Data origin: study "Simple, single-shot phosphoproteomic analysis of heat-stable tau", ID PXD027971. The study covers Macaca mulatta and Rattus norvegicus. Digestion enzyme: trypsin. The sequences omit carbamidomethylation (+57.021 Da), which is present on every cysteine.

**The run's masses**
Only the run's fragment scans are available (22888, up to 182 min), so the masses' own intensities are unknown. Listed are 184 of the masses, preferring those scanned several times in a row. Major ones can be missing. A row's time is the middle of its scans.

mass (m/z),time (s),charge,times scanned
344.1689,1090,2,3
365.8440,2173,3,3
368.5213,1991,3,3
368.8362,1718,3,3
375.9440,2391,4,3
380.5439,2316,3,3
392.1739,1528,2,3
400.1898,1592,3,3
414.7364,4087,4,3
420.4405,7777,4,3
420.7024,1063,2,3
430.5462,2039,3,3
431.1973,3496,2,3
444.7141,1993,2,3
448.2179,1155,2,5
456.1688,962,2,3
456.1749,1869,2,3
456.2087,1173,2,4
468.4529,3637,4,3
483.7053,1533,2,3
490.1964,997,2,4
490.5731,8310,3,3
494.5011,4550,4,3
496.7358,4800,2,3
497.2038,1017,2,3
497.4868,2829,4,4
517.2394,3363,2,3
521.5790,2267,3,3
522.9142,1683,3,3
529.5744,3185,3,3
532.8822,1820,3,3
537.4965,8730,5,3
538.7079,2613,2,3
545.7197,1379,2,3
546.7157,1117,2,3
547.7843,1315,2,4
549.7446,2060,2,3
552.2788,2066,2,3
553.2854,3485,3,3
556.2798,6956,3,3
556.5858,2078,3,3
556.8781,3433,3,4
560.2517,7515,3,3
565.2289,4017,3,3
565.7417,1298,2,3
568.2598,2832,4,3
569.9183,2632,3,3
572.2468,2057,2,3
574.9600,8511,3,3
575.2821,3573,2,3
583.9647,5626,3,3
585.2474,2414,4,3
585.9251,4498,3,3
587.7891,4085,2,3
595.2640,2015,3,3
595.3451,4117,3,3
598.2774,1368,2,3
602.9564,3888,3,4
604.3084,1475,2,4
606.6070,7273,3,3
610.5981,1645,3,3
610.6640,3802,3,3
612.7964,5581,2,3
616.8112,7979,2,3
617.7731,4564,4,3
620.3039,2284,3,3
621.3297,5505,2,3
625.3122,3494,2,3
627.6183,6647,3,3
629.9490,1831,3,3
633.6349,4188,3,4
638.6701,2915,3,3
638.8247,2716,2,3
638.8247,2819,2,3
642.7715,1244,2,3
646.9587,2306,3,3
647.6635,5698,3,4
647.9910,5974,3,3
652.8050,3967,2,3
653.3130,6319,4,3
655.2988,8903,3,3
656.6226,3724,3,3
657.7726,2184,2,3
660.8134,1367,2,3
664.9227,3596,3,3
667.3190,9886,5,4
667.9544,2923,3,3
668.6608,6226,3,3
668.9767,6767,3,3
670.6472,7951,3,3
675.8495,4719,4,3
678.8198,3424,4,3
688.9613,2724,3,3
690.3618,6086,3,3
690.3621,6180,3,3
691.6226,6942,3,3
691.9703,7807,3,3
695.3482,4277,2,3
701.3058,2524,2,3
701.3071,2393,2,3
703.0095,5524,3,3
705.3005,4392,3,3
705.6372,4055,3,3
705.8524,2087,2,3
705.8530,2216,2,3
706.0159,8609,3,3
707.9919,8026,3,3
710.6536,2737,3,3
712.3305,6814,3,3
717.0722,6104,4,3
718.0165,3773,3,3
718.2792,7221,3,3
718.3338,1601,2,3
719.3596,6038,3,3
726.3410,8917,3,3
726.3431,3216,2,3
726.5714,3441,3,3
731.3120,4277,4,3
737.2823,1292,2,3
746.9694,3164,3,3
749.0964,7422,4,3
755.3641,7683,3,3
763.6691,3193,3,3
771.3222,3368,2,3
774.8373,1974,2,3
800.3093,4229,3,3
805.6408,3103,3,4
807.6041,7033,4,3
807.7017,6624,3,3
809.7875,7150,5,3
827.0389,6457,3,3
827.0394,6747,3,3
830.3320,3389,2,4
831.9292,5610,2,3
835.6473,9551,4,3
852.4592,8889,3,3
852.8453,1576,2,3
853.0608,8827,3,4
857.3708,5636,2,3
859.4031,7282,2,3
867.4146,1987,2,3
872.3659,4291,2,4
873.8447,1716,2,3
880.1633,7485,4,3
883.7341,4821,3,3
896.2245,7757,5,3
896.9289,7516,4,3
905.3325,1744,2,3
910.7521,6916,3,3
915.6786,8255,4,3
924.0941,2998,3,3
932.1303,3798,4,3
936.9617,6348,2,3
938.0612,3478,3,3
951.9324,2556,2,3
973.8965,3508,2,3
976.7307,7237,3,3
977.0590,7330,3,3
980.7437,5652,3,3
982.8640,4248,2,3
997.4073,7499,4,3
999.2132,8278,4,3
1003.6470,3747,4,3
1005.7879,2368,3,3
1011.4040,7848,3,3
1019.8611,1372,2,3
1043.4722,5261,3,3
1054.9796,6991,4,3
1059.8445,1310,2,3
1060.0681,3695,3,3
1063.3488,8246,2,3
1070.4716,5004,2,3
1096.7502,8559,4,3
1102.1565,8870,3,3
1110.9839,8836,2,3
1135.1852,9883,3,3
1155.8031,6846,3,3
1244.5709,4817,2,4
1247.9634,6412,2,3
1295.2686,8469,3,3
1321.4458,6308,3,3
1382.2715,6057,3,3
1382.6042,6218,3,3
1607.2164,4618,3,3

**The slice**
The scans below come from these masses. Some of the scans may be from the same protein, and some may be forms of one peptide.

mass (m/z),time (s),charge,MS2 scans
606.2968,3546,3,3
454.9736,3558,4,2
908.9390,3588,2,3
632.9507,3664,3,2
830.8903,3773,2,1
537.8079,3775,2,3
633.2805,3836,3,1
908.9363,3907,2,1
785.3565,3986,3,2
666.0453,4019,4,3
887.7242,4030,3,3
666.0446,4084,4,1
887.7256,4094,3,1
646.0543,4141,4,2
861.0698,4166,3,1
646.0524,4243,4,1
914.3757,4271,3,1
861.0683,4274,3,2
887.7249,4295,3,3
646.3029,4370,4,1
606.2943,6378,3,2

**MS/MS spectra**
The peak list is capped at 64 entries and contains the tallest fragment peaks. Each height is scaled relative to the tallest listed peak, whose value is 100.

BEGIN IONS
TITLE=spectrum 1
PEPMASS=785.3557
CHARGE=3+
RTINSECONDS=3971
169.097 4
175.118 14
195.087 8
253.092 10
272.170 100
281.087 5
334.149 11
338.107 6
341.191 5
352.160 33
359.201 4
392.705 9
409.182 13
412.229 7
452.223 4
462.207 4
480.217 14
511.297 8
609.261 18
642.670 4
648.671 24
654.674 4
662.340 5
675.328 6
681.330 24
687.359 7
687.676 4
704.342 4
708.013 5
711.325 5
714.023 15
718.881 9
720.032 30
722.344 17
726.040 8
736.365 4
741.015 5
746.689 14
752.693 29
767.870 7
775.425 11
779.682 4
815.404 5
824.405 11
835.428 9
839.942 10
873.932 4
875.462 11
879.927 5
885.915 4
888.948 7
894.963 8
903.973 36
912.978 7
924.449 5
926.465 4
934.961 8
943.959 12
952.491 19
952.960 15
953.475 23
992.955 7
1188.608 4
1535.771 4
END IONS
Sequence: VDHGAEIITQS(+79.97)PSRSSVAS(+79.97)PR (very weak, 35%); or VDHGAEIITQSPSRSS(+79.97)VAS(+79.97)PR (very weak, 20%); or VDHGAEIITQSPSRS(+79.97)SVAS(+79.97)PR (very weak, 15%); or VDHGAEIITQSPS(+79.97)RSSVAS(+79.97)PR (very weak, 15%)
From: Microtubule-associated protein 2 (Map2, P15146, Rattus norvegicus)
Identified fragments (top candidate):
- y2+, 272.170
- b3+, 352.160
- p-H3PO4+++, 752.693
- b6+, 609.261
- b7+, 722.344
- y18-H3PO4++, 952.960
- b5+, 480.217
- y1+, 175.118
- b4+, 409.182
- b3-H2O+, 334.149
- b16-H3PO4++, 824.405
- DH internal, 253.092
- b8+, 835.428
- HG internal, 195.087
- y5-H3PO4+, 511.297
- b19-H3PO4++, 992.955
- y4-H3PO4+, 412.229
- y14-H3PO4++, 767.870
- VAS(+79.97) internal, 338.107
- y3-H3PO4+, 341.191
- y17-H3PO4++, 924.449
- y13-H3PO4++, 711.325
- p-NH3+++, 779.682
- a5+, 452.223
- b5-H2O+, 462.207
- b17-H3PO4++, 873.932

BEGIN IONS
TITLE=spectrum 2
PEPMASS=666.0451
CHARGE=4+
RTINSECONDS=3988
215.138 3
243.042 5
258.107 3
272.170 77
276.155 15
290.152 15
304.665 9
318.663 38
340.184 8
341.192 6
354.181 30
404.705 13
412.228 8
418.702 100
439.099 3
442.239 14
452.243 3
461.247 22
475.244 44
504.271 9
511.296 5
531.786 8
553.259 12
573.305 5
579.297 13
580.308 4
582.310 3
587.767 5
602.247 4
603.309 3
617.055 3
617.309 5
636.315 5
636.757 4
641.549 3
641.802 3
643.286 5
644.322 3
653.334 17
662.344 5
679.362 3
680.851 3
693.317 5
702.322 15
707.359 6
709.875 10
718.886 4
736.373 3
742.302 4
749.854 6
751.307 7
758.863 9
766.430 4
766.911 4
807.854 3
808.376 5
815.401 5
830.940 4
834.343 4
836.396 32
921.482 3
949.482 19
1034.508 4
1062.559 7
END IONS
Sequence: ARVDHGAEIITQS(+79.97)PSRSS(+79.97)VAS(+79.97)PR (very weak, 35%); or ARVDHGAEIITQS(+79.97)PSRS(+79.97)SVAS(+79.97)PR (very weak, 30%); or ARVDHGAEIITQS(+79.97)PS(+79.97)RSSVAS(+79.97)PR (very weak, 30%)
From: Microtubule-associated protein 2 (Map2, P15146, Rattus norvegicus)
Identified fragments (top candidate):
- b8++, 418.702
- y2+, 272.170
- b9++, 475.244
- b6++, 318.663
- b8+, 836.396
- b7++, 354.181
- b9+, 949.482
- b5++, 290.152
- b4+, 442.239
- b5+, 579.297
- y10-H3PO4++, 553.259
- b10++, 531.786
- y4-H3PO4+, 412.228
- b10+, 1062.559
- y13-H3PO4++, 751.307
- y3-H3PO4+, 341.192
- b7+, 707.359
- b6+, 636.315
- y5-H3PO4+, 511.296
- b11-H2O++, 573.305
- y10++, 602.247
- y11-H3PO4++, 636.757
- GAE internal, 258.107
- b11++, 582.310
- a9+, 921.482
- y14-H3PO4++, 807.854
- IT internal, 215.138
- p-H3PO4++++, 641.549
- a7+, 679.362
- b13-H3PO4++, 680.851
- p-H3PO4++++ isotope, 641.802

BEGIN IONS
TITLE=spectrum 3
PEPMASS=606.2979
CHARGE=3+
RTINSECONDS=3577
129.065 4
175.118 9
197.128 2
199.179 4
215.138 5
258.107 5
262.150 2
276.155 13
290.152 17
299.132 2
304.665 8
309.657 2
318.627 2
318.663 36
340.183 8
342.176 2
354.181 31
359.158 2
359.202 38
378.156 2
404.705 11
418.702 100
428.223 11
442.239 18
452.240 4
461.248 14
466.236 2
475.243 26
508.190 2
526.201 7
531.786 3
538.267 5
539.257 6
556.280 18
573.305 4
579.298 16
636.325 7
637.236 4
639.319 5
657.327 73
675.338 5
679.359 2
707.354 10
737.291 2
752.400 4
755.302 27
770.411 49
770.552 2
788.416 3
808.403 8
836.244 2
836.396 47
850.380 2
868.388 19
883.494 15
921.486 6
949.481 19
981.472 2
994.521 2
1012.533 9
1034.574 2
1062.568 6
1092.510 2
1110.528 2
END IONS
Sequence: ARVDHGAEIITQS(+79.97)PSR (very strong, 99%)
From: Microtubule-associated protein 2 (Map2, P15146, Rattus norvegicus)
Identified fragments:
- b8++, 418.702
- y6-H3PO4+, 657.327
- y7-H3PO4+, 770.411
- b8+, 836.396
- y3+, 359.202
- b6++, 318.663
- b7++, 354.181
- y6+, 755.302
- b9++, 475.243
- b9+, 949.481
- y7+, 868.388
- y5-H3PO4+, 556.280
- b4+, 442.239
- b5++, 290.152
- b5+, 579.298
- y8-H3PO4+, 883.494
- y4-H3PO4+, 428.223
- b7+, 707.354
- y9-H3PO4+, 1012.533
- y1+, 175.118
- a8+, 808.403
- y4+, 526.201
- b10+, 1062.568
- a9+, 921.486
- IT internal, 215.138
- GAE internal, 258.107
- y5-NH3+, 637.236
- b11-H2O++, 573.305
- GA internal, 129.065
- b10++, 531.786
- y5-H2O++, 318.627
- IT-H2O internal, 197.128
- y7-H2O+, 850.380
- b9-H2O++, 466.236
- a7+, 679.359
- y9-H2O+, 1092.510
- y6++, 378.156
- y8+, 981.472
- a10+, 1034.574
- y3-NH3+, 342.176
- y4-H2O+, 508.190
- b6-H2O++, 309.657
- y2+, 262.150
- y6-H2O+, 737.291

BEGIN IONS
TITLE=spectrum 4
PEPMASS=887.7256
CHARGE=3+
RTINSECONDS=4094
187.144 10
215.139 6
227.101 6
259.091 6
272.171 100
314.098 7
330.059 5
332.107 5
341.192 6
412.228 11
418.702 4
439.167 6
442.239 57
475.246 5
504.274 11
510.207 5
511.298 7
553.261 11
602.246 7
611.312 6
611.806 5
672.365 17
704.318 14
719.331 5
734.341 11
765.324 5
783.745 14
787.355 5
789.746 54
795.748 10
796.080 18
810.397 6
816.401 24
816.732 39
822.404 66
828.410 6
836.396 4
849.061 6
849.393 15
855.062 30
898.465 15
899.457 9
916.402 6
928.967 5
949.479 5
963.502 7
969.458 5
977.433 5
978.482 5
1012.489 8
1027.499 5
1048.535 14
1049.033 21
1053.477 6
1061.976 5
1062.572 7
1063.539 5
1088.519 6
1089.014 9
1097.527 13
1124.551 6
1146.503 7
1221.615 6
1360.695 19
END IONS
Sequence: ARVDHGAEIITQS(+79.97)PSRSS(+79.97)VAS(+79.97)PR (very weak, 35%); or ARVDHGAEIITQS(+79.97)PSRS(+79.97)SVAS(+79.97)PR (very weak, 30%); or ARVDHGAEIITQS(+79.97)PS(+79.97)RSSVAS(+79.97)PR (very weak, 20%)
From: Microtubule-associated protein 2 (Map2, P15146, Rattus norvegicus), if the peptide is right
Identified fragments (top candidate):
- y2+, 272.171
- b4+, 442.239
- p-H3PO4+++, 855.062
- b13-H3PO4+, 1360.695
- y10-H3PO4++, 553.261
- y4-H3PO4+, 412.228
- y10++, 602.246
- y5-H3PO4+, 511.298
- b10+, 1062.572
- b21-H3PO4++, 1146.503
- y3-H3PO4+, 341.192
- y3+, 439.167
- y7-H3PO4+, 765.324
- y4+, 510.207
- b19-H3PO4++, 1027.499
- b9++, 475.246
- b9+, 949.479
- b8++, 418.702
- b8+, 836.396

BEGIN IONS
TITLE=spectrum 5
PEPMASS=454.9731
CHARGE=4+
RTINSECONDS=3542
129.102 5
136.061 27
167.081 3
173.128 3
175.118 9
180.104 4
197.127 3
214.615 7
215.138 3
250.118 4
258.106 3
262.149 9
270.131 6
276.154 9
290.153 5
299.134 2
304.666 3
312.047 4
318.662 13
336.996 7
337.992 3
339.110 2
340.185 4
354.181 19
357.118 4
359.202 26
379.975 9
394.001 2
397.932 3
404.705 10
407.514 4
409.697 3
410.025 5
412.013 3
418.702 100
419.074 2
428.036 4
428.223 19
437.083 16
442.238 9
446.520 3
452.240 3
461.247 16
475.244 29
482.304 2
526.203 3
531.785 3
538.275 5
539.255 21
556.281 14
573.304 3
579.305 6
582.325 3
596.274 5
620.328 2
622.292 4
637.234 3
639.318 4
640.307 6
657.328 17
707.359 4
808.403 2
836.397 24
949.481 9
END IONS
The same neutral mass as scan 3, at another charge. Recurring here: scan 3's b8++, b9+, b9++, b10++, y1+, y2+, y3+ and y4+.
Sequence: ARVDHGAEIITQS(+79.97)PSR (very strong, 99%)
From: Microtubule-associated protein 2 (Map2, P15146, Rattus norvegicus)
Identified fragments:
- b8++, 418.702
- b9++, 475.244
- y3+, 359.202
- b8+, 836.397
- b7++, 354.181
- y4-H3PO4+, 428.223
- y6-H3PO4+, 657.328
- y5-H3PO4+, 556.281
- b6++, 318.662
- b4+, 442.238
- y2+, 262.149
- y1+, 175.118
- b9+, 949.481
- y4-H3PO4++, 214.615
- b5++, 290.153
- b7+, 707.359
- y3++, 180.104
- y4+, 526.203
- b11-H2O++, 573.304
- IT-H2O internal, 197.127
- b8-H2O++, 409.697
- IT internal, 215.138
- GAE internal, 258.106
- b10++, 531.785
- y5-NH3+, 637.234
- a8+, 808.403

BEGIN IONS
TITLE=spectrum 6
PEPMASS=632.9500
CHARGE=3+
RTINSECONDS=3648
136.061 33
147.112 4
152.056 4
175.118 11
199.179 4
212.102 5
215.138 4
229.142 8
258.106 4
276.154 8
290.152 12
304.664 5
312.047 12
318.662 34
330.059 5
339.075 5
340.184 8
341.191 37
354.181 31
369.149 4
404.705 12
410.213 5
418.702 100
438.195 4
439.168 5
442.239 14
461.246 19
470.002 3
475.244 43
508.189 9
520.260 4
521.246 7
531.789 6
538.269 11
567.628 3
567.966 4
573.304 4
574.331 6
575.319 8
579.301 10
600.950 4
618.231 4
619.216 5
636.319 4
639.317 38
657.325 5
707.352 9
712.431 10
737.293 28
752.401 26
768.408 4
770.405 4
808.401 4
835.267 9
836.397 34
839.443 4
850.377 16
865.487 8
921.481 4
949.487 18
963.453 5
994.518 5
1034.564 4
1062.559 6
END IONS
Compared with scan 3, the neutral mass is about 79.96 Da heavier. Recurring here: that scan's b7++, b8+, b8++, b9+, b9++, b10+, b10++ and y1+. Shifted by that mass: scan 3's y3+ to 439.168, y6+ to 835.267.
Sequence: ARVDHGAEIITQS(+79.97)PS(+79.97)R (strong, 95%)
From: Microtubule-associated protein 2 (Map2, P15146, Rattus norvegicus)
Identified fragments:
- b8++, 418.702
- b9++, 475.244
- y3-H3PO4+, 341.191
- b6++, 318.662
- b8+, 836.397
- b7++, 354.181
- y6-H3PO4+, 737.293
- b9+, 949.487
- y7-H3PO4+, 850.377
- b4+, 442.239
- b5++, 290.152
- y1+, 175.118
- b5+, 579.301
- y4-H3PO4+, 508.189
- y6+, 835.267
- b7+, 707.352
- b10+, 1062.559
- b10++, 531.789
- y8-H3PO4+, 963.453
- y3+, 439.168
- b6+, 636.319
- y6-H3PO4++, 369.149
- a9+, 921.481
- a8+, 808.401
- IT internal, 215.138
- GAE internal, 258.106
- b11-H2O++, 573.304
- a10+, 1034.564

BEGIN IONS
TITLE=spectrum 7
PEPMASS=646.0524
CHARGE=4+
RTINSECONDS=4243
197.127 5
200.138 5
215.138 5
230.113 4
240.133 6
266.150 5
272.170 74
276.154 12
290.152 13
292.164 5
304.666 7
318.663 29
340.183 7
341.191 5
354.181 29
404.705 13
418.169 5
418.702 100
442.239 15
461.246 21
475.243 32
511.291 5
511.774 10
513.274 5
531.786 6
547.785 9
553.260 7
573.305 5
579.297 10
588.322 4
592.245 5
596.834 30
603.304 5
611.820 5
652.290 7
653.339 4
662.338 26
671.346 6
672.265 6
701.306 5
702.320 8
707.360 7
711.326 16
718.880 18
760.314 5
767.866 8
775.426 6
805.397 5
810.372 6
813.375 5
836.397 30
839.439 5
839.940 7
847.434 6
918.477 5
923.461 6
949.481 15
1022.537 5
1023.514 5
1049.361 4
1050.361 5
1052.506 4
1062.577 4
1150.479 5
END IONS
Sequence: ARVDHGAEIITQS(+79.97)PSRSSVAS(+79.97)PR (weak, 45%); or ARVDHGAEIIT(+79.97)QSPSRSSVAS(+79.97)PR (very weak, 15%); or ARVDHGAEIITQSPS(+79.97)RSSVAS(+79.97)PR (very weak, 15%); or ARVDHGAEIITQSPSRS(+79.97)SVAS(+79.97)PR (very weak, 10%)
From: Microtubule-associated protein 2 (Map2, P15146, Rattus norvegicus)
Identified fragments (top candidate):
- b8++, 418.702
- y2+, 272.170
- b9++, 475.243
- b8+, 836.397
- b7++, 354.181
- b6++, 318.663
- y13-H3PO4++, 711.326
- b9+, 949.481
- b4+, 442.239
- b5++, 290.152
- b5+, 579.297
- y14-H3PO4++, 767.866
- b7+, 707.360
- y10-H2O++, 553.260
- b10++, 531.786
- IT-H2O internal, 197.127
- y5-H3PO4+, 511.291
- y13++, 760.314
- y5-NH3+, 592.245
- IT internal, 215.138
- y3-H3PO4+, 341.191
- b11-H2O++, 573.305
- y10-H3PO4++, 513.274
- TQ internal, 230.113

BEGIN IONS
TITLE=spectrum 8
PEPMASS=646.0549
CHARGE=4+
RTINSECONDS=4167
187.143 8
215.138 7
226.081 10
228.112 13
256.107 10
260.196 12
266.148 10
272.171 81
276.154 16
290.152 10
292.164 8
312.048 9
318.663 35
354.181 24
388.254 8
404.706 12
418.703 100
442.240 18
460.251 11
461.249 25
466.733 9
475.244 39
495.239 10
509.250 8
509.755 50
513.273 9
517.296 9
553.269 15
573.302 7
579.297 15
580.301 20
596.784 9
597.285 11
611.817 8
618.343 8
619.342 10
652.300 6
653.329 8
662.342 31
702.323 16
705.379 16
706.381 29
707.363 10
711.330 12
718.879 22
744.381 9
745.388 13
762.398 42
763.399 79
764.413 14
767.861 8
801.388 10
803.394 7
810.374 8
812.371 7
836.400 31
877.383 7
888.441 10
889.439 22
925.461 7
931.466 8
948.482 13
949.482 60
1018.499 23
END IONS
Sequence: ARVDHGAEIITQS(+79.97)PSRSSVAS(+79.97)PR (weak, 40%); or ARVDHGAEIITQSPSRSS(+79.97)VAS(+79.97)PR (very weak, 10%); or ARVDHGAEIITQSPS(+79.97)RSSVAS(+79.97)PR (very weak, 10%); or ARVDHGAEIIT(+79.97)QSPSRSSVAS(+79.97)PR (very weak, 10%)
From: Microtubule-associated protein 2 (Map2, P15146, Rattus norvegicus), if the peptide is right
Identified fragments (top candidate):
- b8++, 418.703
- y2+, 272.171
- b9+, 949.482
- b9++, 475.244
- b6++, 318.663
- b8+, 836.400
- b7++, 354.181
- b4+, 442.240
- b5+, 579.297
- y13-H3PO4++, 711.330
- b5++, 290.152
- b7+, 707.363
- b9-NH3++, 466.733
- y10-H3PO4++, 513.273
- IT-CO internal, 187.143
- b9-H2O+, 931.466
- b11-H2O++, 573.302
- IT internal, 215.138

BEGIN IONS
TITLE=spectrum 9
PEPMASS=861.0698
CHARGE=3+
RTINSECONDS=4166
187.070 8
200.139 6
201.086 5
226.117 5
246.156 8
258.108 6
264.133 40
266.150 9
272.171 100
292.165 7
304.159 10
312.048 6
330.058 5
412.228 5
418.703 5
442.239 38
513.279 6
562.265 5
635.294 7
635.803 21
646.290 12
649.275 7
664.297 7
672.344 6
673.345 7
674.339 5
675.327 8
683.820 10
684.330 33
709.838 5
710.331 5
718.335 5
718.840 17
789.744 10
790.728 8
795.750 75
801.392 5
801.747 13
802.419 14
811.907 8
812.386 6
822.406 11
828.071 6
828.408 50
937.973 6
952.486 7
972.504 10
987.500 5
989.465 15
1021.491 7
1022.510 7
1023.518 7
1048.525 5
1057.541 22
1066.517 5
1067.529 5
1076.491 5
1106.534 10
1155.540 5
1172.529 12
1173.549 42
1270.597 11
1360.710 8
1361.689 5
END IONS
Relative to scan 5, the neutral mass is about 764.32 Da heavier. The peaks in common include scan 5's b4+ and b8++. Moved by the same mass, divided by the ion's charge: scan 5's y3++ to 562.265 (y10++ here).
Sequence: ARVDHGAEIITQS(+79.97)PSRSSVAS(+79.97)PR (moderate, 75%); or ARVDHGAEIIT(+79.97)QSPSRSSVAS(+79.97)PR (very weak, 10%)
From: Microtubule-associated protein 2 (Map2, P15146, Rattus norvegicus)
Identified fragments (top candidate):
- y2+, 272.171
- p-H3PO4+++, 828.408
- b4+, 442.239
- b21-H3PO4++, 1106.534
- y19-H3PO4++, 1021.491
- y10-H3PO4++, 513.279
- b18-H3PO4++, 937.973
- GAE internal, 258.108
- b19-H3PO4++, 987.500
- y4-H3PO4+, 412.228
- b8++, 418.703
- y10++, 562.265

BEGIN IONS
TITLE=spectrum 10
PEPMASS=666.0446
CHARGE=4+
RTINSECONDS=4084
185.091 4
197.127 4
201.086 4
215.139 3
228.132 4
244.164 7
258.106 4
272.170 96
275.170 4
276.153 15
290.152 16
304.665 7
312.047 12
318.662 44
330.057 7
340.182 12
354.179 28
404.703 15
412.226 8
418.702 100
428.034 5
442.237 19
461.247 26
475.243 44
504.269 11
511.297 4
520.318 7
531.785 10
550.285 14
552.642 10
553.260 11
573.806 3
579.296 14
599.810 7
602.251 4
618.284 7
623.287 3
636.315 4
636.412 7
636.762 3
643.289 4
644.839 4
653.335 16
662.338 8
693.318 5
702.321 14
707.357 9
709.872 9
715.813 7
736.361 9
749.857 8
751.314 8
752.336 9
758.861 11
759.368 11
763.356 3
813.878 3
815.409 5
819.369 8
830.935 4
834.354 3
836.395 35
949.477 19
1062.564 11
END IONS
Sequence: ARVDHGAEIITQS(+79.97)PSRSS(+79.97)VAS(+79.97)PR (very weak, 30%); or ARVDHGAEIITQS(+79.97)PS(+79.97)RSSVAS(+79.97)PR (very weak, 30%); or ARVDHGAEIITQS(+79.97)PSRS(+79.97)SVAS(+79.97)PR (very weak, 25%)
From: Microtubule-associated protein 2 (Map2, P15146, Rattus norvegicus)
Identified fragments (top candidate):
- b8++, 418.702
- y2+, 272.170
- b6++, 318.662
- b9++, 475.243
- b8+, 836.395
- b7++, 354.179
- b4+, 442.237
- b9+, 949.477
- b5++, 290.152
- b5+, 579.296
- y10-H3PO4++, 553.260
- b10+, 1062.564
- b10++, 531.785
- b7+, 707.357
- b8-NH3+, 819.369
- y13-H3PO4++, 751.314
- y4-H3PO4+, 412.226
- IT-H2O internal, 197.127
- y10++, 602.251
- y5-H3PO4+, 511.297
- b6+, 636.315
- GAE internal, 258.106
- PS internal, 185.091
- AE internal, 201.086
- y11-H3PO4++, 636.762
- IT internal, 215.139

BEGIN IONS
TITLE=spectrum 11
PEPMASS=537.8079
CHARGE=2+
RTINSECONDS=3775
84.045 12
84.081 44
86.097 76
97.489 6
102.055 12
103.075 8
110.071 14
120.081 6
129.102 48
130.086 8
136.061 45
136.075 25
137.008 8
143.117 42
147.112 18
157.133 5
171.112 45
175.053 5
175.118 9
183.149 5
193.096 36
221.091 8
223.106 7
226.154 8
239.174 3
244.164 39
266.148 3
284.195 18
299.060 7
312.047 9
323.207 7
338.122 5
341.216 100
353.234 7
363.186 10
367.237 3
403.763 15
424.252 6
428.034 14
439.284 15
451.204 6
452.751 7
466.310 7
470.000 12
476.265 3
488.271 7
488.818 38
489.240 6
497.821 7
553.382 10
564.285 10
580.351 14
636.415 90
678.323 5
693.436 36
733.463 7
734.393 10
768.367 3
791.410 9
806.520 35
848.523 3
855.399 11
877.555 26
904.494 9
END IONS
Sequence: VAIIRT(+79.97)PPK (very strong, 99%)
From: Microtubule-associated protein 2 (Map2, P15146, Rattus norvegicus)
Identified fragments:
- y3+, 341.216
- b6-H3PO4+, 636.415
- imm. L/I, 86.097
- y1-H2O+, 129.102
- b2+, 171.112
- imm. K-NH3, 84.081
- a2+, 143.117
- y2+, 244.164
- p-H3PO4++, 488.818
- y6-H3PO4+, 693.436
- y7-H3PO4+, 806.520
- y8-H3PO4+, 877.555
- y1+, 147.112
- b3+, 284.195
- y8-H3PO4++, 439.284
- y7-H3PO4++, 403.763
- y5-H3PO4+, 580.351
- b6+, 734.393
- IIRT(+79.97) internal, 564.285
- b5+, 553.382
- y6+, 791.410
- y7+, 904.494
- y1-NH3+, 130.086
- y2-H2O+, 226.154
- y7++, 452.751
- b7-H3PO4+, 733.463
- y3-H2O+, 323.207
- y8++, 488.271
- IRT(+79.97) internal, 451.204
- y4-H3PO4+, 424.252
- RT(+79.97) internal, 338.122
- y5+, 678.323
- b7-H3PO4++, 367.237

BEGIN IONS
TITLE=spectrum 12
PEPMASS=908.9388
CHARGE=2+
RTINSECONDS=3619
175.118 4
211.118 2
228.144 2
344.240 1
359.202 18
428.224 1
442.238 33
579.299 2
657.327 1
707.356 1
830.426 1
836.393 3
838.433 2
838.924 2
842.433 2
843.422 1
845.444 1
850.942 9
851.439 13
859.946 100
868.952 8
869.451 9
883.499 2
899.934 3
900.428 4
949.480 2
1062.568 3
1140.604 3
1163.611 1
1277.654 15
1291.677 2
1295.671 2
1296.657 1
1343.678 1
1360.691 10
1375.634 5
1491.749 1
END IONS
The same neutral mass as scan 5, in a different charge state. Shared peaks include scan 5's b4+, b7+, b8+, b9+, y1+ and y3+.
Sequence: ARVDHGAEIITQS(+79.97)PSR (very strong, 99%)
From: Microtubule-associated protein 2 (Map2, P15146, Rattus norvegicus)
Identified fragments:
- p-H3PO4++, 859.946
- b4+, 442.238
- y3+, 359.202
- y12-H3PO4+, 1277.654
- b13-H3PO4+, 1360.691
- y12+, 1375.634
- p-NH3++, 900.428
- y1+, 175.118
- b8+, 836.393
- p-H2O++, 899.934
- y11-H3PO4+, 1140.604
- b10+, 1062.568
- y8-H3PO4+, 883.499
- b2-NH3+, 211.118
- b12+, 1291.677
- b5+, 579.299
- b9+, 949.480
- b2+, 228.144
- y14-H3PO4+, 1491.749
- y4-H3PO4+, 428.224
- y6-H3PO4+, 657.327
- b11+, 1163.611
- b7+, 707.356

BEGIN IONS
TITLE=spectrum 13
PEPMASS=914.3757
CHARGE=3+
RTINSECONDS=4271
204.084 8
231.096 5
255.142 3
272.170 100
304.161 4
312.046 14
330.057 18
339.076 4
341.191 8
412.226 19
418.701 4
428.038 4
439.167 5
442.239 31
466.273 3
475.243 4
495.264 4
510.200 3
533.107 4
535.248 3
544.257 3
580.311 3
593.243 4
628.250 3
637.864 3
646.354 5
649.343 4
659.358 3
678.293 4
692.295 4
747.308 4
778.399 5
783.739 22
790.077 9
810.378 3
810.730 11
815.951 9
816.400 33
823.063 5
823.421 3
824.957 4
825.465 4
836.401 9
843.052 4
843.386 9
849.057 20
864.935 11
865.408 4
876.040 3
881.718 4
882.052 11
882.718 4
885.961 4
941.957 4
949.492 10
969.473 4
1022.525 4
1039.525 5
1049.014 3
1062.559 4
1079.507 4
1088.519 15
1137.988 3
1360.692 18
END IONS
Sequence: ARVDHGAEIITQS(+79.97)PS(+79.97)RSS(+79.97)VAS(+79.97)PR (very weak, 35%); or ARVDHGAEIITQS(+79.97)PSRS(+79.97)S(+79.97)VAS(+79.97)PR (very weak, 25%); or ARVDHGAEIITQS(+79.97)PS(+79.97)RS(+79.97)SVAS(+79.97)PR (very weak, 15%)
From: Microtubule-associated protein 2 (Map2, P15146, Rattus norvegicus), if the peptide is right
Identified fragments (top candidate):
- y2+, 272.170
- b4+, 442.239
- y4-H3PO4+, 412.226
- b13-H3PO4+, 1360.692
- p-H3PO4+++ isotope, 882.052
- b9+, 949.492
- b8+, 836.401
- y3-H3PO4+, 341.191
- y3+, 439.167
- b9++, 475.243
- b8++, 418.701
- b10+, 1062.559
- p-H3PO4+++, 881.718
- y10-H3PO4++, 593.243
- y6-H3PO4+, 678.293
- y2-NH3+, 255.142
- y4+, 510.200

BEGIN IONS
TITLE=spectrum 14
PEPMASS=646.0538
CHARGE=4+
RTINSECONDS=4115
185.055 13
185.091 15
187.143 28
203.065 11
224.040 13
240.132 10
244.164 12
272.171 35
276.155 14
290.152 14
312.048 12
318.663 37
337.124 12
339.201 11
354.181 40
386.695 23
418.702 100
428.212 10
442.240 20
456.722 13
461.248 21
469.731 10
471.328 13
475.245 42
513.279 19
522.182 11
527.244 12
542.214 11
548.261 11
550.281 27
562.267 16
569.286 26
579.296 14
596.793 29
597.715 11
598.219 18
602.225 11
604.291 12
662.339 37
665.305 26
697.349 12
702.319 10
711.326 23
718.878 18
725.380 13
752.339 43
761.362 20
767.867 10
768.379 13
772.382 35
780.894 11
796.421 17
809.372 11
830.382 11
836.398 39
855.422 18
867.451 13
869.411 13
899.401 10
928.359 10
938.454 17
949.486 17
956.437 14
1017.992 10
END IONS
Relative to scan 6, this peptide measures about 684.36 Da heavier. Shared peaks include that scan's b5+, b5++, b6++, b7++, b8+, b8++, b9+ and b9++.
Sequence: ARVDHGAEIITQS(+79.97)PSRSSVAS(+79.97)PR (moderate, 75%); or ARVDHGAEIIT(+79.97)QSPSRSSVAS(+79.97)PR (very weak, 5%); or ARVDHGAEIITQS(+79.97)PSRSS(+79.97)VASPR (very weak, 5%)
From: Microtubule-associated protein 2 (Map2, P15146, Rattus norvegicus)
Identified fragments (top candidate):
- b8++, 418.702
- y20+++, 752.339
- b9++, 475.245
- b7++, 354.181
- b8+, 836.398
- b6++, 318.663
- y2+, 272.171
- y13-H3PO4++, 711.326
- b4+, 442.240
- y10-H3PO4++, 513.279
- b9+, 949.486
- y10++, 562.267
- b5+, 579.296
- b5++, 290.152
- b15+++, 548.261
- y14-H3PO4++, 767.867

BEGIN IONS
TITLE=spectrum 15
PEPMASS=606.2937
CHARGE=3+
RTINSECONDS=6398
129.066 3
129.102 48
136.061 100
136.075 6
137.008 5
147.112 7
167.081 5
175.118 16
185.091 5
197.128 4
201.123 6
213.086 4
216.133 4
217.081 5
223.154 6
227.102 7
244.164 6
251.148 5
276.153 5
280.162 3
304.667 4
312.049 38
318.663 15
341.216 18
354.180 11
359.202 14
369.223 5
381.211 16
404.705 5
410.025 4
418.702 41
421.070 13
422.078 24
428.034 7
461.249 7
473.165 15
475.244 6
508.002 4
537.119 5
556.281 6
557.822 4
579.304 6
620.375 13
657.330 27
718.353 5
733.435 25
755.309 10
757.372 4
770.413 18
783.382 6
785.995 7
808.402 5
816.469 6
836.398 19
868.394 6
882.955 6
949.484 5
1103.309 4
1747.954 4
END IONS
The same neutral mass as scan 12, at another charge, but 46 min later. Shared peaks include scan 12's b8+, b9+, y1+ and y3+.
Sequence: ARVDHGAEIITQS(+79.97)PSR (strong, 95%)
From: Microtubule-associated protein 2 (Map2, P15146, Rattus norvegicus)
Identified fragments:
- b8++, 418.702
- y6-H3PO4+, 657.330
- b8+, 836.398
- y7-H3PO4+, 770.413
- y1+, 175.118
- b6++, 318.663
- y3+, 359.202
- b7++, 354.180
- y6+, 755.309
- y5-H3PO4+, 556.281
- b9++, 475.244
- y7+, 868.394
- a8+, 808.402
- b9+, 949.484

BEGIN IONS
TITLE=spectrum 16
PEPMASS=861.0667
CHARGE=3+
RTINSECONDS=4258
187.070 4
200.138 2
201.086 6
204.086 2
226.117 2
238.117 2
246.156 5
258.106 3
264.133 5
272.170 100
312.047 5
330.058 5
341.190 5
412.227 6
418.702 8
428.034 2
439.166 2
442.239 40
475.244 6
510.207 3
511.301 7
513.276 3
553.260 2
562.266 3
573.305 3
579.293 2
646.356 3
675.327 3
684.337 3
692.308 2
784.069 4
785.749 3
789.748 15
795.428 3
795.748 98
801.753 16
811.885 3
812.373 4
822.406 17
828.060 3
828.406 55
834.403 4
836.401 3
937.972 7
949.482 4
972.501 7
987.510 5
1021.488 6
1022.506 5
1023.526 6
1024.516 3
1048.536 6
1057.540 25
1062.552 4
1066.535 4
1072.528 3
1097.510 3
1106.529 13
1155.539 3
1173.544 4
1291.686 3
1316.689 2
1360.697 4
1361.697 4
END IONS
Compared with scan 6, the neutral mass is about 684.35 Da heavier. The peaks in common include scan 6's b4+, b5+, b8+, b8++, b9+, b9++ and b10+.
Sequence: ARVDHGAEIITQS(+79.97)PSRSSVAS(+79.97)PR (moderate, 65%); or ARVDHGAEIIT(+79.97)QSPSRSSVAS(+79.97)PR (very weak, 25%)
From: Microtubule-associated protein 2 (Map2, P15146, Rattus norvegicus)
Identified fragments (top candidate):
- y2+, 272.170
- p-H3PO4+++, 828.406
- b4+, 442.239
- b21-H3PO4++, 1106.529
- b8++, 418.702
- b18-H3PO4++, 937.972
- y5-H3PO4+, 511.301
- AE internal, 201.086
- y19-H3PO4++, 1021.488
- b9++, 475.244
- y4-H3PO4+, 412.227
- b19-H3PO4++, 987.510
- y3-H3PO4+, 341.190
- b13-H3PO4+ isotope, 1361.697
- b9+, 949.482
- b13-H3PO4+, 1360.697
- b10+, 1062.552
- b8+, 836.401
- GAE internal, 258.106
- y10-H3PO4++, 513.276
- b11-H2O++, 573.305
- y10++, 562.266
- y4+, 510.207
- b12+, 1291.686
- y3+, 439.166
- b5+, 579.293
- y10-H2O++, 553.260

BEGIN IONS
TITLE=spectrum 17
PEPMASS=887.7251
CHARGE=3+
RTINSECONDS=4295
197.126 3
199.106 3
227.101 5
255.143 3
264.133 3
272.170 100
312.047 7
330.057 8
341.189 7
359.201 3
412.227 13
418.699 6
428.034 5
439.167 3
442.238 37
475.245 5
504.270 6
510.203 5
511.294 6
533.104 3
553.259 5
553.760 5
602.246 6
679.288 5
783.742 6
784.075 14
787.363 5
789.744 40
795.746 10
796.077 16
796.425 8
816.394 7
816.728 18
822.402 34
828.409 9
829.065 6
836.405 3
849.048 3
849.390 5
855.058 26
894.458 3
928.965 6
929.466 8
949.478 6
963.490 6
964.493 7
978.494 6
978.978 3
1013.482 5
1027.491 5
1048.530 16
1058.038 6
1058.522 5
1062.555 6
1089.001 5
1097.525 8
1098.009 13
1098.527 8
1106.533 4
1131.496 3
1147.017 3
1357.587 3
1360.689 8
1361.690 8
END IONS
Sequence: ARVDHGAEIITQS(+79.97)PSRSS(+79.97)VAS(+79.97)PR (very weak, 35%); or ARVDHGAEIITQS(+79.97)PS(+79.97)RSSVAS(+79.97)PR (very weak, 30%); or ARVDHGAEIITQS(+79.97)PSRS(+79.97)SVAS(+79.97)PR (very weak, 20%)
From: Microtubule-associated protein 2 (Map2, P15146, Rattus norvegicus)
Identified fragments (top candidate):
- y2+, 272.170
- b4+, 442.238
- p-H3PO4+++, 855.058
- y4-H3PO4+, 412.227
- b13-H3PO4+ isotope, 1361.690
- b13-H3PO4+, 1360.689
- y3-H3PO4+, 341.189
- b10+, 1062.555
- y5-H3PO4+, 511.294
- b9+, 949.478
- b8++, 418.699
- y10++, 602.246
- b9++, 475.245
- b19-H3PO4++, 1027.491
- y4+, 510.203
- y10-H3PO4++ isotope, 553.760
- y10-H3PO4++, 553.259
- y3+, 439.167
- y2-NH3+, 255.143
- b17-H3PO4++, 894.458

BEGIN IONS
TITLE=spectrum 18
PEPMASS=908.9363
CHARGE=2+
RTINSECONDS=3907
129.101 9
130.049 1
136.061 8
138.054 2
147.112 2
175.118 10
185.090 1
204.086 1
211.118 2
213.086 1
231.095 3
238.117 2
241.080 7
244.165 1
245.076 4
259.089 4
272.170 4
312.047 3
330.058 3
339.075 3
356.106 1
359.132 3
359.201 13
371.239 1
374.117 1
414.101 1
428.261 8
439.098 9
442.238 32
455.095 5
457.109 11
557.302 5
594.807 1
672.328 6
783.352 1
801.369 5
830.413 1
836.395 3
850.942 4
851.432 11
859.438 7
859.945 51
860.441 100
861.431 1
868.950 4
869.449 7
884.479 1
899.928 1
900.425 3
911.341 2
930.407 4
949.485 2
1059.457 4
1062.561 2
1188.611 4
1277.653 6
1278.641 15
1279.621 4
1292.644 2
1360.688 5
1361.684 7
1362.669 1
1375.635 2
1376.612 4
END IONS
Same neutral mass as scan 15, at another charge, but 42 min earlier. Shared peaks include that scan's b8+, b9+, y1+ and y3+.
Sequence: ARVDHGAEIITQS(+79.97)PSR (moderate, 80%); or ARVDHGAEIIT(+79.97)QSPSR (very weak, 5%)
From: Microtubule-associated protein 2 (Map2, P15146, Rattus norvegicus)
Identified fragments (top candidate):
- p-H3PO4++ isotope, 860.441
- p-H3PO4++, 859.945
- b4+, 442.238
- y3+, 359.201
- y1+, 175.118
- b13-H3PO4+ isotope, 1361.684
- y12-H3PO4+, 1277.653
- b13-H3PO4+, 1360.688
- p-NH3++, 900.425
- b8+, 836.395
- b2-NH3+, 211.118
- b10+, 1062.561
- y12+, 1375.635
- b9+, 949.485
- p-H2O++, 899.928

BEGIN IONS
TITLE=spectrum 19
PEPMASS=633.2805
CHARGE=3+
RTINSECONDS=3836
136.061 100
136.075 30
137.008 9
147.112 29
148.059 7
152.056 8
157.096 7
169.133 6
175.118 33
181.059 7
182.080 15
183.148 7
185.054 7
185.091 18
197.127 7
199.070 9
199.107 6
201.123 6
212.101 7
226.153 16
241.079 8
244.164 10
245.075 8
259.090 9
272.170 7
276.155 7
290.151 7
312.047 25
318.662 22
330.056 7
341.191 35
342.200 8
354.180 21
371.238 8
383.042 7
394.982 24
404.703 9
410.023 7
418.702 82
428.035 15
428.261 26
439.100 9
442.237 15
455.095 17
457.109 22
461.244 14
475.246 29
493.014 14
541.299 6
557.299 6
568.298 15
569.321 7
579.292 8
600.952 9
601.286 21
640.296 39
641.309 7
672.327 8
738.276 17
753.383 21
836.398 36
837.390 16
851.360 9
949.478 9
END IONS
Sequence: ARVDHGAEIIT(+79.97)Q(+0.98)S(+79.97)PSR (very weak, 35%); or ARVDHGAEIITQS(+79.97)PS(+79.97)R with an M+1 precursor (very weak, 30%)
From: Microtubule-associated protein 2 (Map2, P15146, Rattus norvegicus), if the peptide is right
Identified fragments (top candidate):
- b8++, 418.702
- b8+, 836.398
- y3-H2O+, 341.191
- y1+, 175.118
- b9++, 475.246
- b6++, 318.662
- b7++, 354.180
- y6-H3PO4+, 738.276
- b4+, 442.237
- y7-H3PO4+, 851.360
- b9+, 949.478
- b5+, 579.292
- b5++, 290.151

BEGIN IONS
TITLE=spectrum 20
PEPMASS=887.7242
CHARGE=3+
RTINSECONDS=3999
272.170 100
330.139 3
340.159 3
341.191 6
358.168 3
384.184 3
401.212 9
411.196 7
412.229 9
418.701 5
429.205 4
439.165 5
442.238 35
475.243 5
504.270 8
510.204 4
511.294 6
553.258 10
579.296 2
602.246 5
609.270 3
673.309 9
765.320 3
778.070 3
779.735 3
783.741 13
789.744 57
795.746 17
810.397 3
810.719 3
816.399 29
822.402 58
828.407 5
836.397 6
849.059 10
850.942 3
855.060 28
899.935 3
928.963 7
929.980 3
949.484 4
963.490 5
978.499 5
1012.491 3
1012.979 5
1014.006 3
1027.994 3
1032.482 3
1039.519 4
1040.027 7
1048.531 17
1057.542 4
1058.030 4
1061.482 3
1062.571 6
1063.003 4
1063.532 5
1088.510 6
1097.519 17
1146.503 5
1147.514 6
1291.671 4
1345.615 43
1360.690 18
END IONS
Sequence: ARVDHGAEIITQS(+79.97)PSRS(+79.97)SVAS(+79.97)PR (weak, 45%); or ARVDHGAEIITQS(+79.97)PSRSS(+79.97)VAS(+79.97)PR (weak, 45%); or ARVDHGAEIITQS(+79.97)PS(+79.97)RSSVAS(+79.97)PR (very weak, 10%)
From: Microtubule-associated protein 2 (Map2, P15146, Rattus norvegicus)
Identified fragments (top candidate):
- y2+, 272.170
- b4+, 442.238
- p-H3PO4+++, 855.060
- b13-H3PO4+, 1360.690
- y10-H3PO4++, 553.258
- y4-H3PO4+, 412.229
- y5-H3PO4+, 511.294
- y3-H3PO4+, 341.191
- b8+, 836.397
- b10+, 1062.571
- b21-H3PO4++, 1146.503
- b8++, 418.701
- y10++, 602.246
- y3+, 439.165
- b9++, 475.243
- b9+, 949.484
- y4+, 510.204
- b12+, 1291.671
- b20-H3PO4++, 1063.003
- y7-H3PO4+, 765.320
- y5+, 609.270
- b16-H3PO4++, 850.942
- b16++, 899.935
- b5+, 579.296

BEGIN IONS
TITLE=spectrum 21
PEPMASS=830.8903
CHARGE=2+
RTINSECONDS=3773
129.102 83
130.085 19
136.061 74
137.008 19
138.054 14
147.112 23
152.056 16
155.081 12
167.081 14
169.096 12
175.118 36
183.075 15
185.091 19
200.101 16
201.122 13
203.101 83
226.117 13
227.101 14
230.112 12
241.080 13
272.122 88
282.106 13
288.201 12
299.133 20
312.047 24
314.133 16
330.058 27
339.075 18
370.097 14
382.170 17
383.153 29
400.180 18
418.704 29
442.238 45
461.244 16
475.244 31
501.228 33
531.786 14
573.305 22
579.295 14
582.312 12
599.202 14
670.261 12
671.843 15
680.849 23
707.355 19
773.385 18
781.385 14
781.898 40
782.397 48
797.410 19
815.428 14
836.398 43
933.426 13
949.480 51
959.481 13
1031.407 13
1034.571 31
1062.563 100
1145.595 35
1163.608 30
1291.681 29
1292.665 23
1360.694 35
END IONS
Relative to scan 15, this peptide measures about 156.09 Da lighter. Shared peaks include that scan's b8+, b8++, b9+ and b9++. Moved by the same mass: that scan's y6+ to 599.202 (y5+ here).
Sequence: ARVDHGAEIITQS(+79.97)PS (very strong, 99%)
From: Microtubule-associated protein 2 (Map2, P15146, Rattus norvegicus)
Identified fragments:
- b10+, 1062.563
- y3-H3PO4+, 272.122
- y2+, 203.101
- b9+, 949.480
- p-H3PO4++ isotope, 782.397
- b4+, 442.238
- b8+, 836.398
- p-H3PO4++, 781.898
- b11-H2O+, 1145.595
- b13-H3PO4+, 1360.694
- y5-H3PO4+, 501.228
- b9++, 475.244
- a10+, 1034.571
- b11+, 1163.608
- b8++, 418.704
- b12+, 1291.681
- b13-H3PO4++, 680.849
- b11-H2O++, 573.305
- b7+, 707.355
- y2-H2O+, 185.091
- y4-H3PO4+, 400.180
- b5+, 579.295
- b10++, 531.786
- y5+, 599.202
- y3+, 370.097
- TQ internal, 230.112
- b11++, 582.312

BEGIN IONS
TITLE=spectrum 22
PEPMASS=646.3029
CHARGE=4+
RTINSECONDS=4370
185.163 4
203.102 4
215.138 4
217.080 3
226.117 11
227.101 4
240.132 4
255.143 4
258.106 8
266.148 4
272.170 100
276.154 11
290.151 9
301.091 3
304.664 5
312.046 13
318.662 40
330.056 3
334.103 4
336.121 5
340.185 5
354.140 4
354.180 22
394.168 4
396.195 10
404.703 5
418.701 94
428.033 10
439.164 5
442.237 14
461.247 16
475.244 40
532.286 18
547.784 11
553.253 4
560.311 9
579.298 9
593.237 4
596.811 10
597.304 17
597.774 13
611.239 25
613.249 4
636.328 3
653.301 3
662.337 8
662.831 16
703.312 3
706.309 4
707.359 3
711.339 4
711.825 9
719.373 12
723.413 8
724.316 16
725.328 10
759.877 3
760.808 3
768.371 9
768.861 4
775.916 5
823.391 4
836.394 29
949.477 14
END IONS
Sequence: ARVDHGAEIITQS(+79.97)PSRSSVAS(+79.97)PR with an M+1 precursor (very weak, 25%); or ARVDHGAEIITQSPSRSS(+79.97)VAS(+79.97)PR with an M+1 precursor (very weak, 20%); or ARVDHGAEIITQSPS(+79.97)RSSVAS(+79.97)PR with an M+1 precursor (very weak, 20%); or ARVDHGAEIITQSPSRS(+79.97)SVAS(+79.97)PR with an M+1 precursor (very weak, 15%)
From: Microtubule-associated protein 2 (Map2, P15146, Rattus norvegicus), if the peptide is right
Identified fragments (top candidate):
- y2+, 272.170
- b8++, 418.701
- b6++, 318.662
- b9++, 475.244
- b8+, 836.394
- b7++, 354.180
- b9+, 949.477
- b4+, 442.237
- b5++, 290.151
- b5+, 579.298
- GAE internal, 258.106
- y3+, 439.164
- y10-H2O++, 553.253
- y2-NH3+, 255.143
- IT internal, 215.138
- b7+, 707.359

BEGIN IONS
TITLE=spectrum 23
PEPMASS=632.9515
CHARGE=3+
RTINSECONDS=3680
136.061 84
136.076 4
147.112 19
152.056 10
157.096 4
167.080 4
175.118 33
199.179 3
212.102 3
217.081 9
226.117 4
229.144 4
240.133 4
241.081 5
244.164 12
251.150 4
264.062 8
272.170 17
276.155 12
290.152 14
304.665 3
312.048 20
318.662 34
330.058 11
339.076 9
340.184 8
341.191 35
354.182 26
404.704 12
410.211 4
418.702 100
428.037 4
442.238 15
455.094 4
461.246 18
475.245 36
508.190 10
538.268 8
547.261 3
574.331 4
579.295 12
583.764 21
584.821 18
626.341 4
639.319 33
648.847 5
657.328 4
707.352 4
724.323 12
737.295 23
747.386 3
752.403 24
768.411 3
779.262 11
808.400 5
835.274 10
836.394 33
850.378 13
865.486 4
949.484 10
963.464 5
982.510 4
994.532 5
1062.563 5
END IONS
Same precursor as scan 6. Shared peaks include that scan's b7++, b8+, b8++, b9+, b9++, b10+, y1+ and y6+.
Sequence: ARVDHGAEIITQS(+79.97)PS(+79.97)R (very strong, 98%)
From: Microtubule-associated protein 2 (Map2, P15146, Rattus norvegicus)
Identified fragments:
- b8++, 418.702
- b9++, 475.245
- y3-H3PO4+, 341.191
- b6++, 318.662
- y1+, 175.118
- b8+, 836.394
- b7++, 354.182
- y6-H3PO4+, 737.295
- b4+, 442.238
- b5++, 290.152
- y7-H3PO4+, 850.378
- b5+, 579.295
- b9+, 949.484
- y4-H3PO4+, 508.190
- y6+, 835.274
- y8-H3PO4+, 963.464
- a8+, 808.400
- b10+, 1062.563
- b7+, 707.352

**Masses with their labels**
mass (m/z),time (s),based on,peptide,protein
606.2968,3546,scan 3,ARVDHGAEIITQS(+79.97)PSR,Map2
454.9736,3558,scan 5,ARVDHGAEIITQS(+79.97)PSR,Map2
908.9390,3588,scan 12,ARVDHGAEIITQS(+79.97)PSR,Map2
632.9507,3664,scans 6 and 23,ARVDHGAEIITQS(+79.97)PS(+79.97)R,Map2
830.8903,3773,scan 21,ARVDHGAEIITQS(+79.97)PS,Map2
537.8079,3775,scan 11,VAIIRT(+79.97)PPK,Map2
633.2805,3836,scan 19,ARVDHGAEIIT(+79.97)Q(+0.98)S(+79.97)PSR (only a guess),"Map2, if the peptide is right"
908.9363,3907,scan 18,ARVDHGAEIITQS(+79.97)PSR (site uncertain),Map2
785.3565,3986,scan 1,VDHGAEIITQS(+79.97)PSRSSVAS(+79.97)PR (site uncertain),Map2
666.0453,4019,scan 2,ARVDHGAEIITQS(+79.97)PSRSS(+79.97)VAS(+79.97)PR (site uncertain),Map2
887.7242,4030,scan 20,ARVDHGAEIITQS(+79.97)PSRS(+79.97)SVAS(+79.97)PR (site uncertain),Map2
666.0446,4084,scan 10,ARVDHGAEIITQS(+79.97)PSRSS(+79.97)VAS(+79.97)PR (site uncertain),Map2
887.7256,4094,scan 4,ARVDHGAEIITQS(+79.97)PSRSS(+79.97)VAS(+79.97)PR (only a guess),"Map2, if the peptide is right"
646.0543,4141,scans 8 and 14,ARVDHGAEIITQS(+79.97)PSRSSVAS(+79.97)PR (site uncertain),Map2
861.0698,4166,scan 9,ARVDHGAEIITQS(+79.97)PSRSSVAS(+79.97)PR (site uncertain),Map2
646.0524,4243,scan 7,ARVDHGAEIITQS(+79.97)PSRSSVAS(+79.97)PR (site uncertain),Map2
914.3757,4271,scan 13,ARVDHGAEIITQS(+79.97)PS(+79.97)RSS(+79.97)VAS(+79.97)PR (only a guess),"Map2, if the peptide is right"
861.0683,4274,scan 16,ARVDHGAEIITQS(+79.97)PSRSSVAS(+79.97)PR (site uncertain),Map2
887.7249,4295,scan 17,ARVDHGAEIITQS(+79.97)PSRSS(+79.97)VAS(+79.97)PR (site uncertain),Map2
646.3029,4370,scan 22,ARVDHGAEIITQS(+79.97)PSRSSVAS(+79.97)PR with an M+1 precursor (only a guess),"Map2, if the peptide is right"
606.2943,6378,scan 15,ARVDHGAEIITQS(+79.97)PSR,Map2

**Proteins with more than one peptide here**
- Scans 1, 2, 3, 5, 6, 7, 9, 10, 11, 12, 14, 15, 16, 17, 18, 20, 21 and 23: 5 peptides of Microtubule-associated protein 2 (Map2, P15146, Rattus norvegicus). These scans cover residues 1647-1655 and 1804-1826 of its 1861 residues. Scans 4, 8, 13, 19 and 22 may belong here too.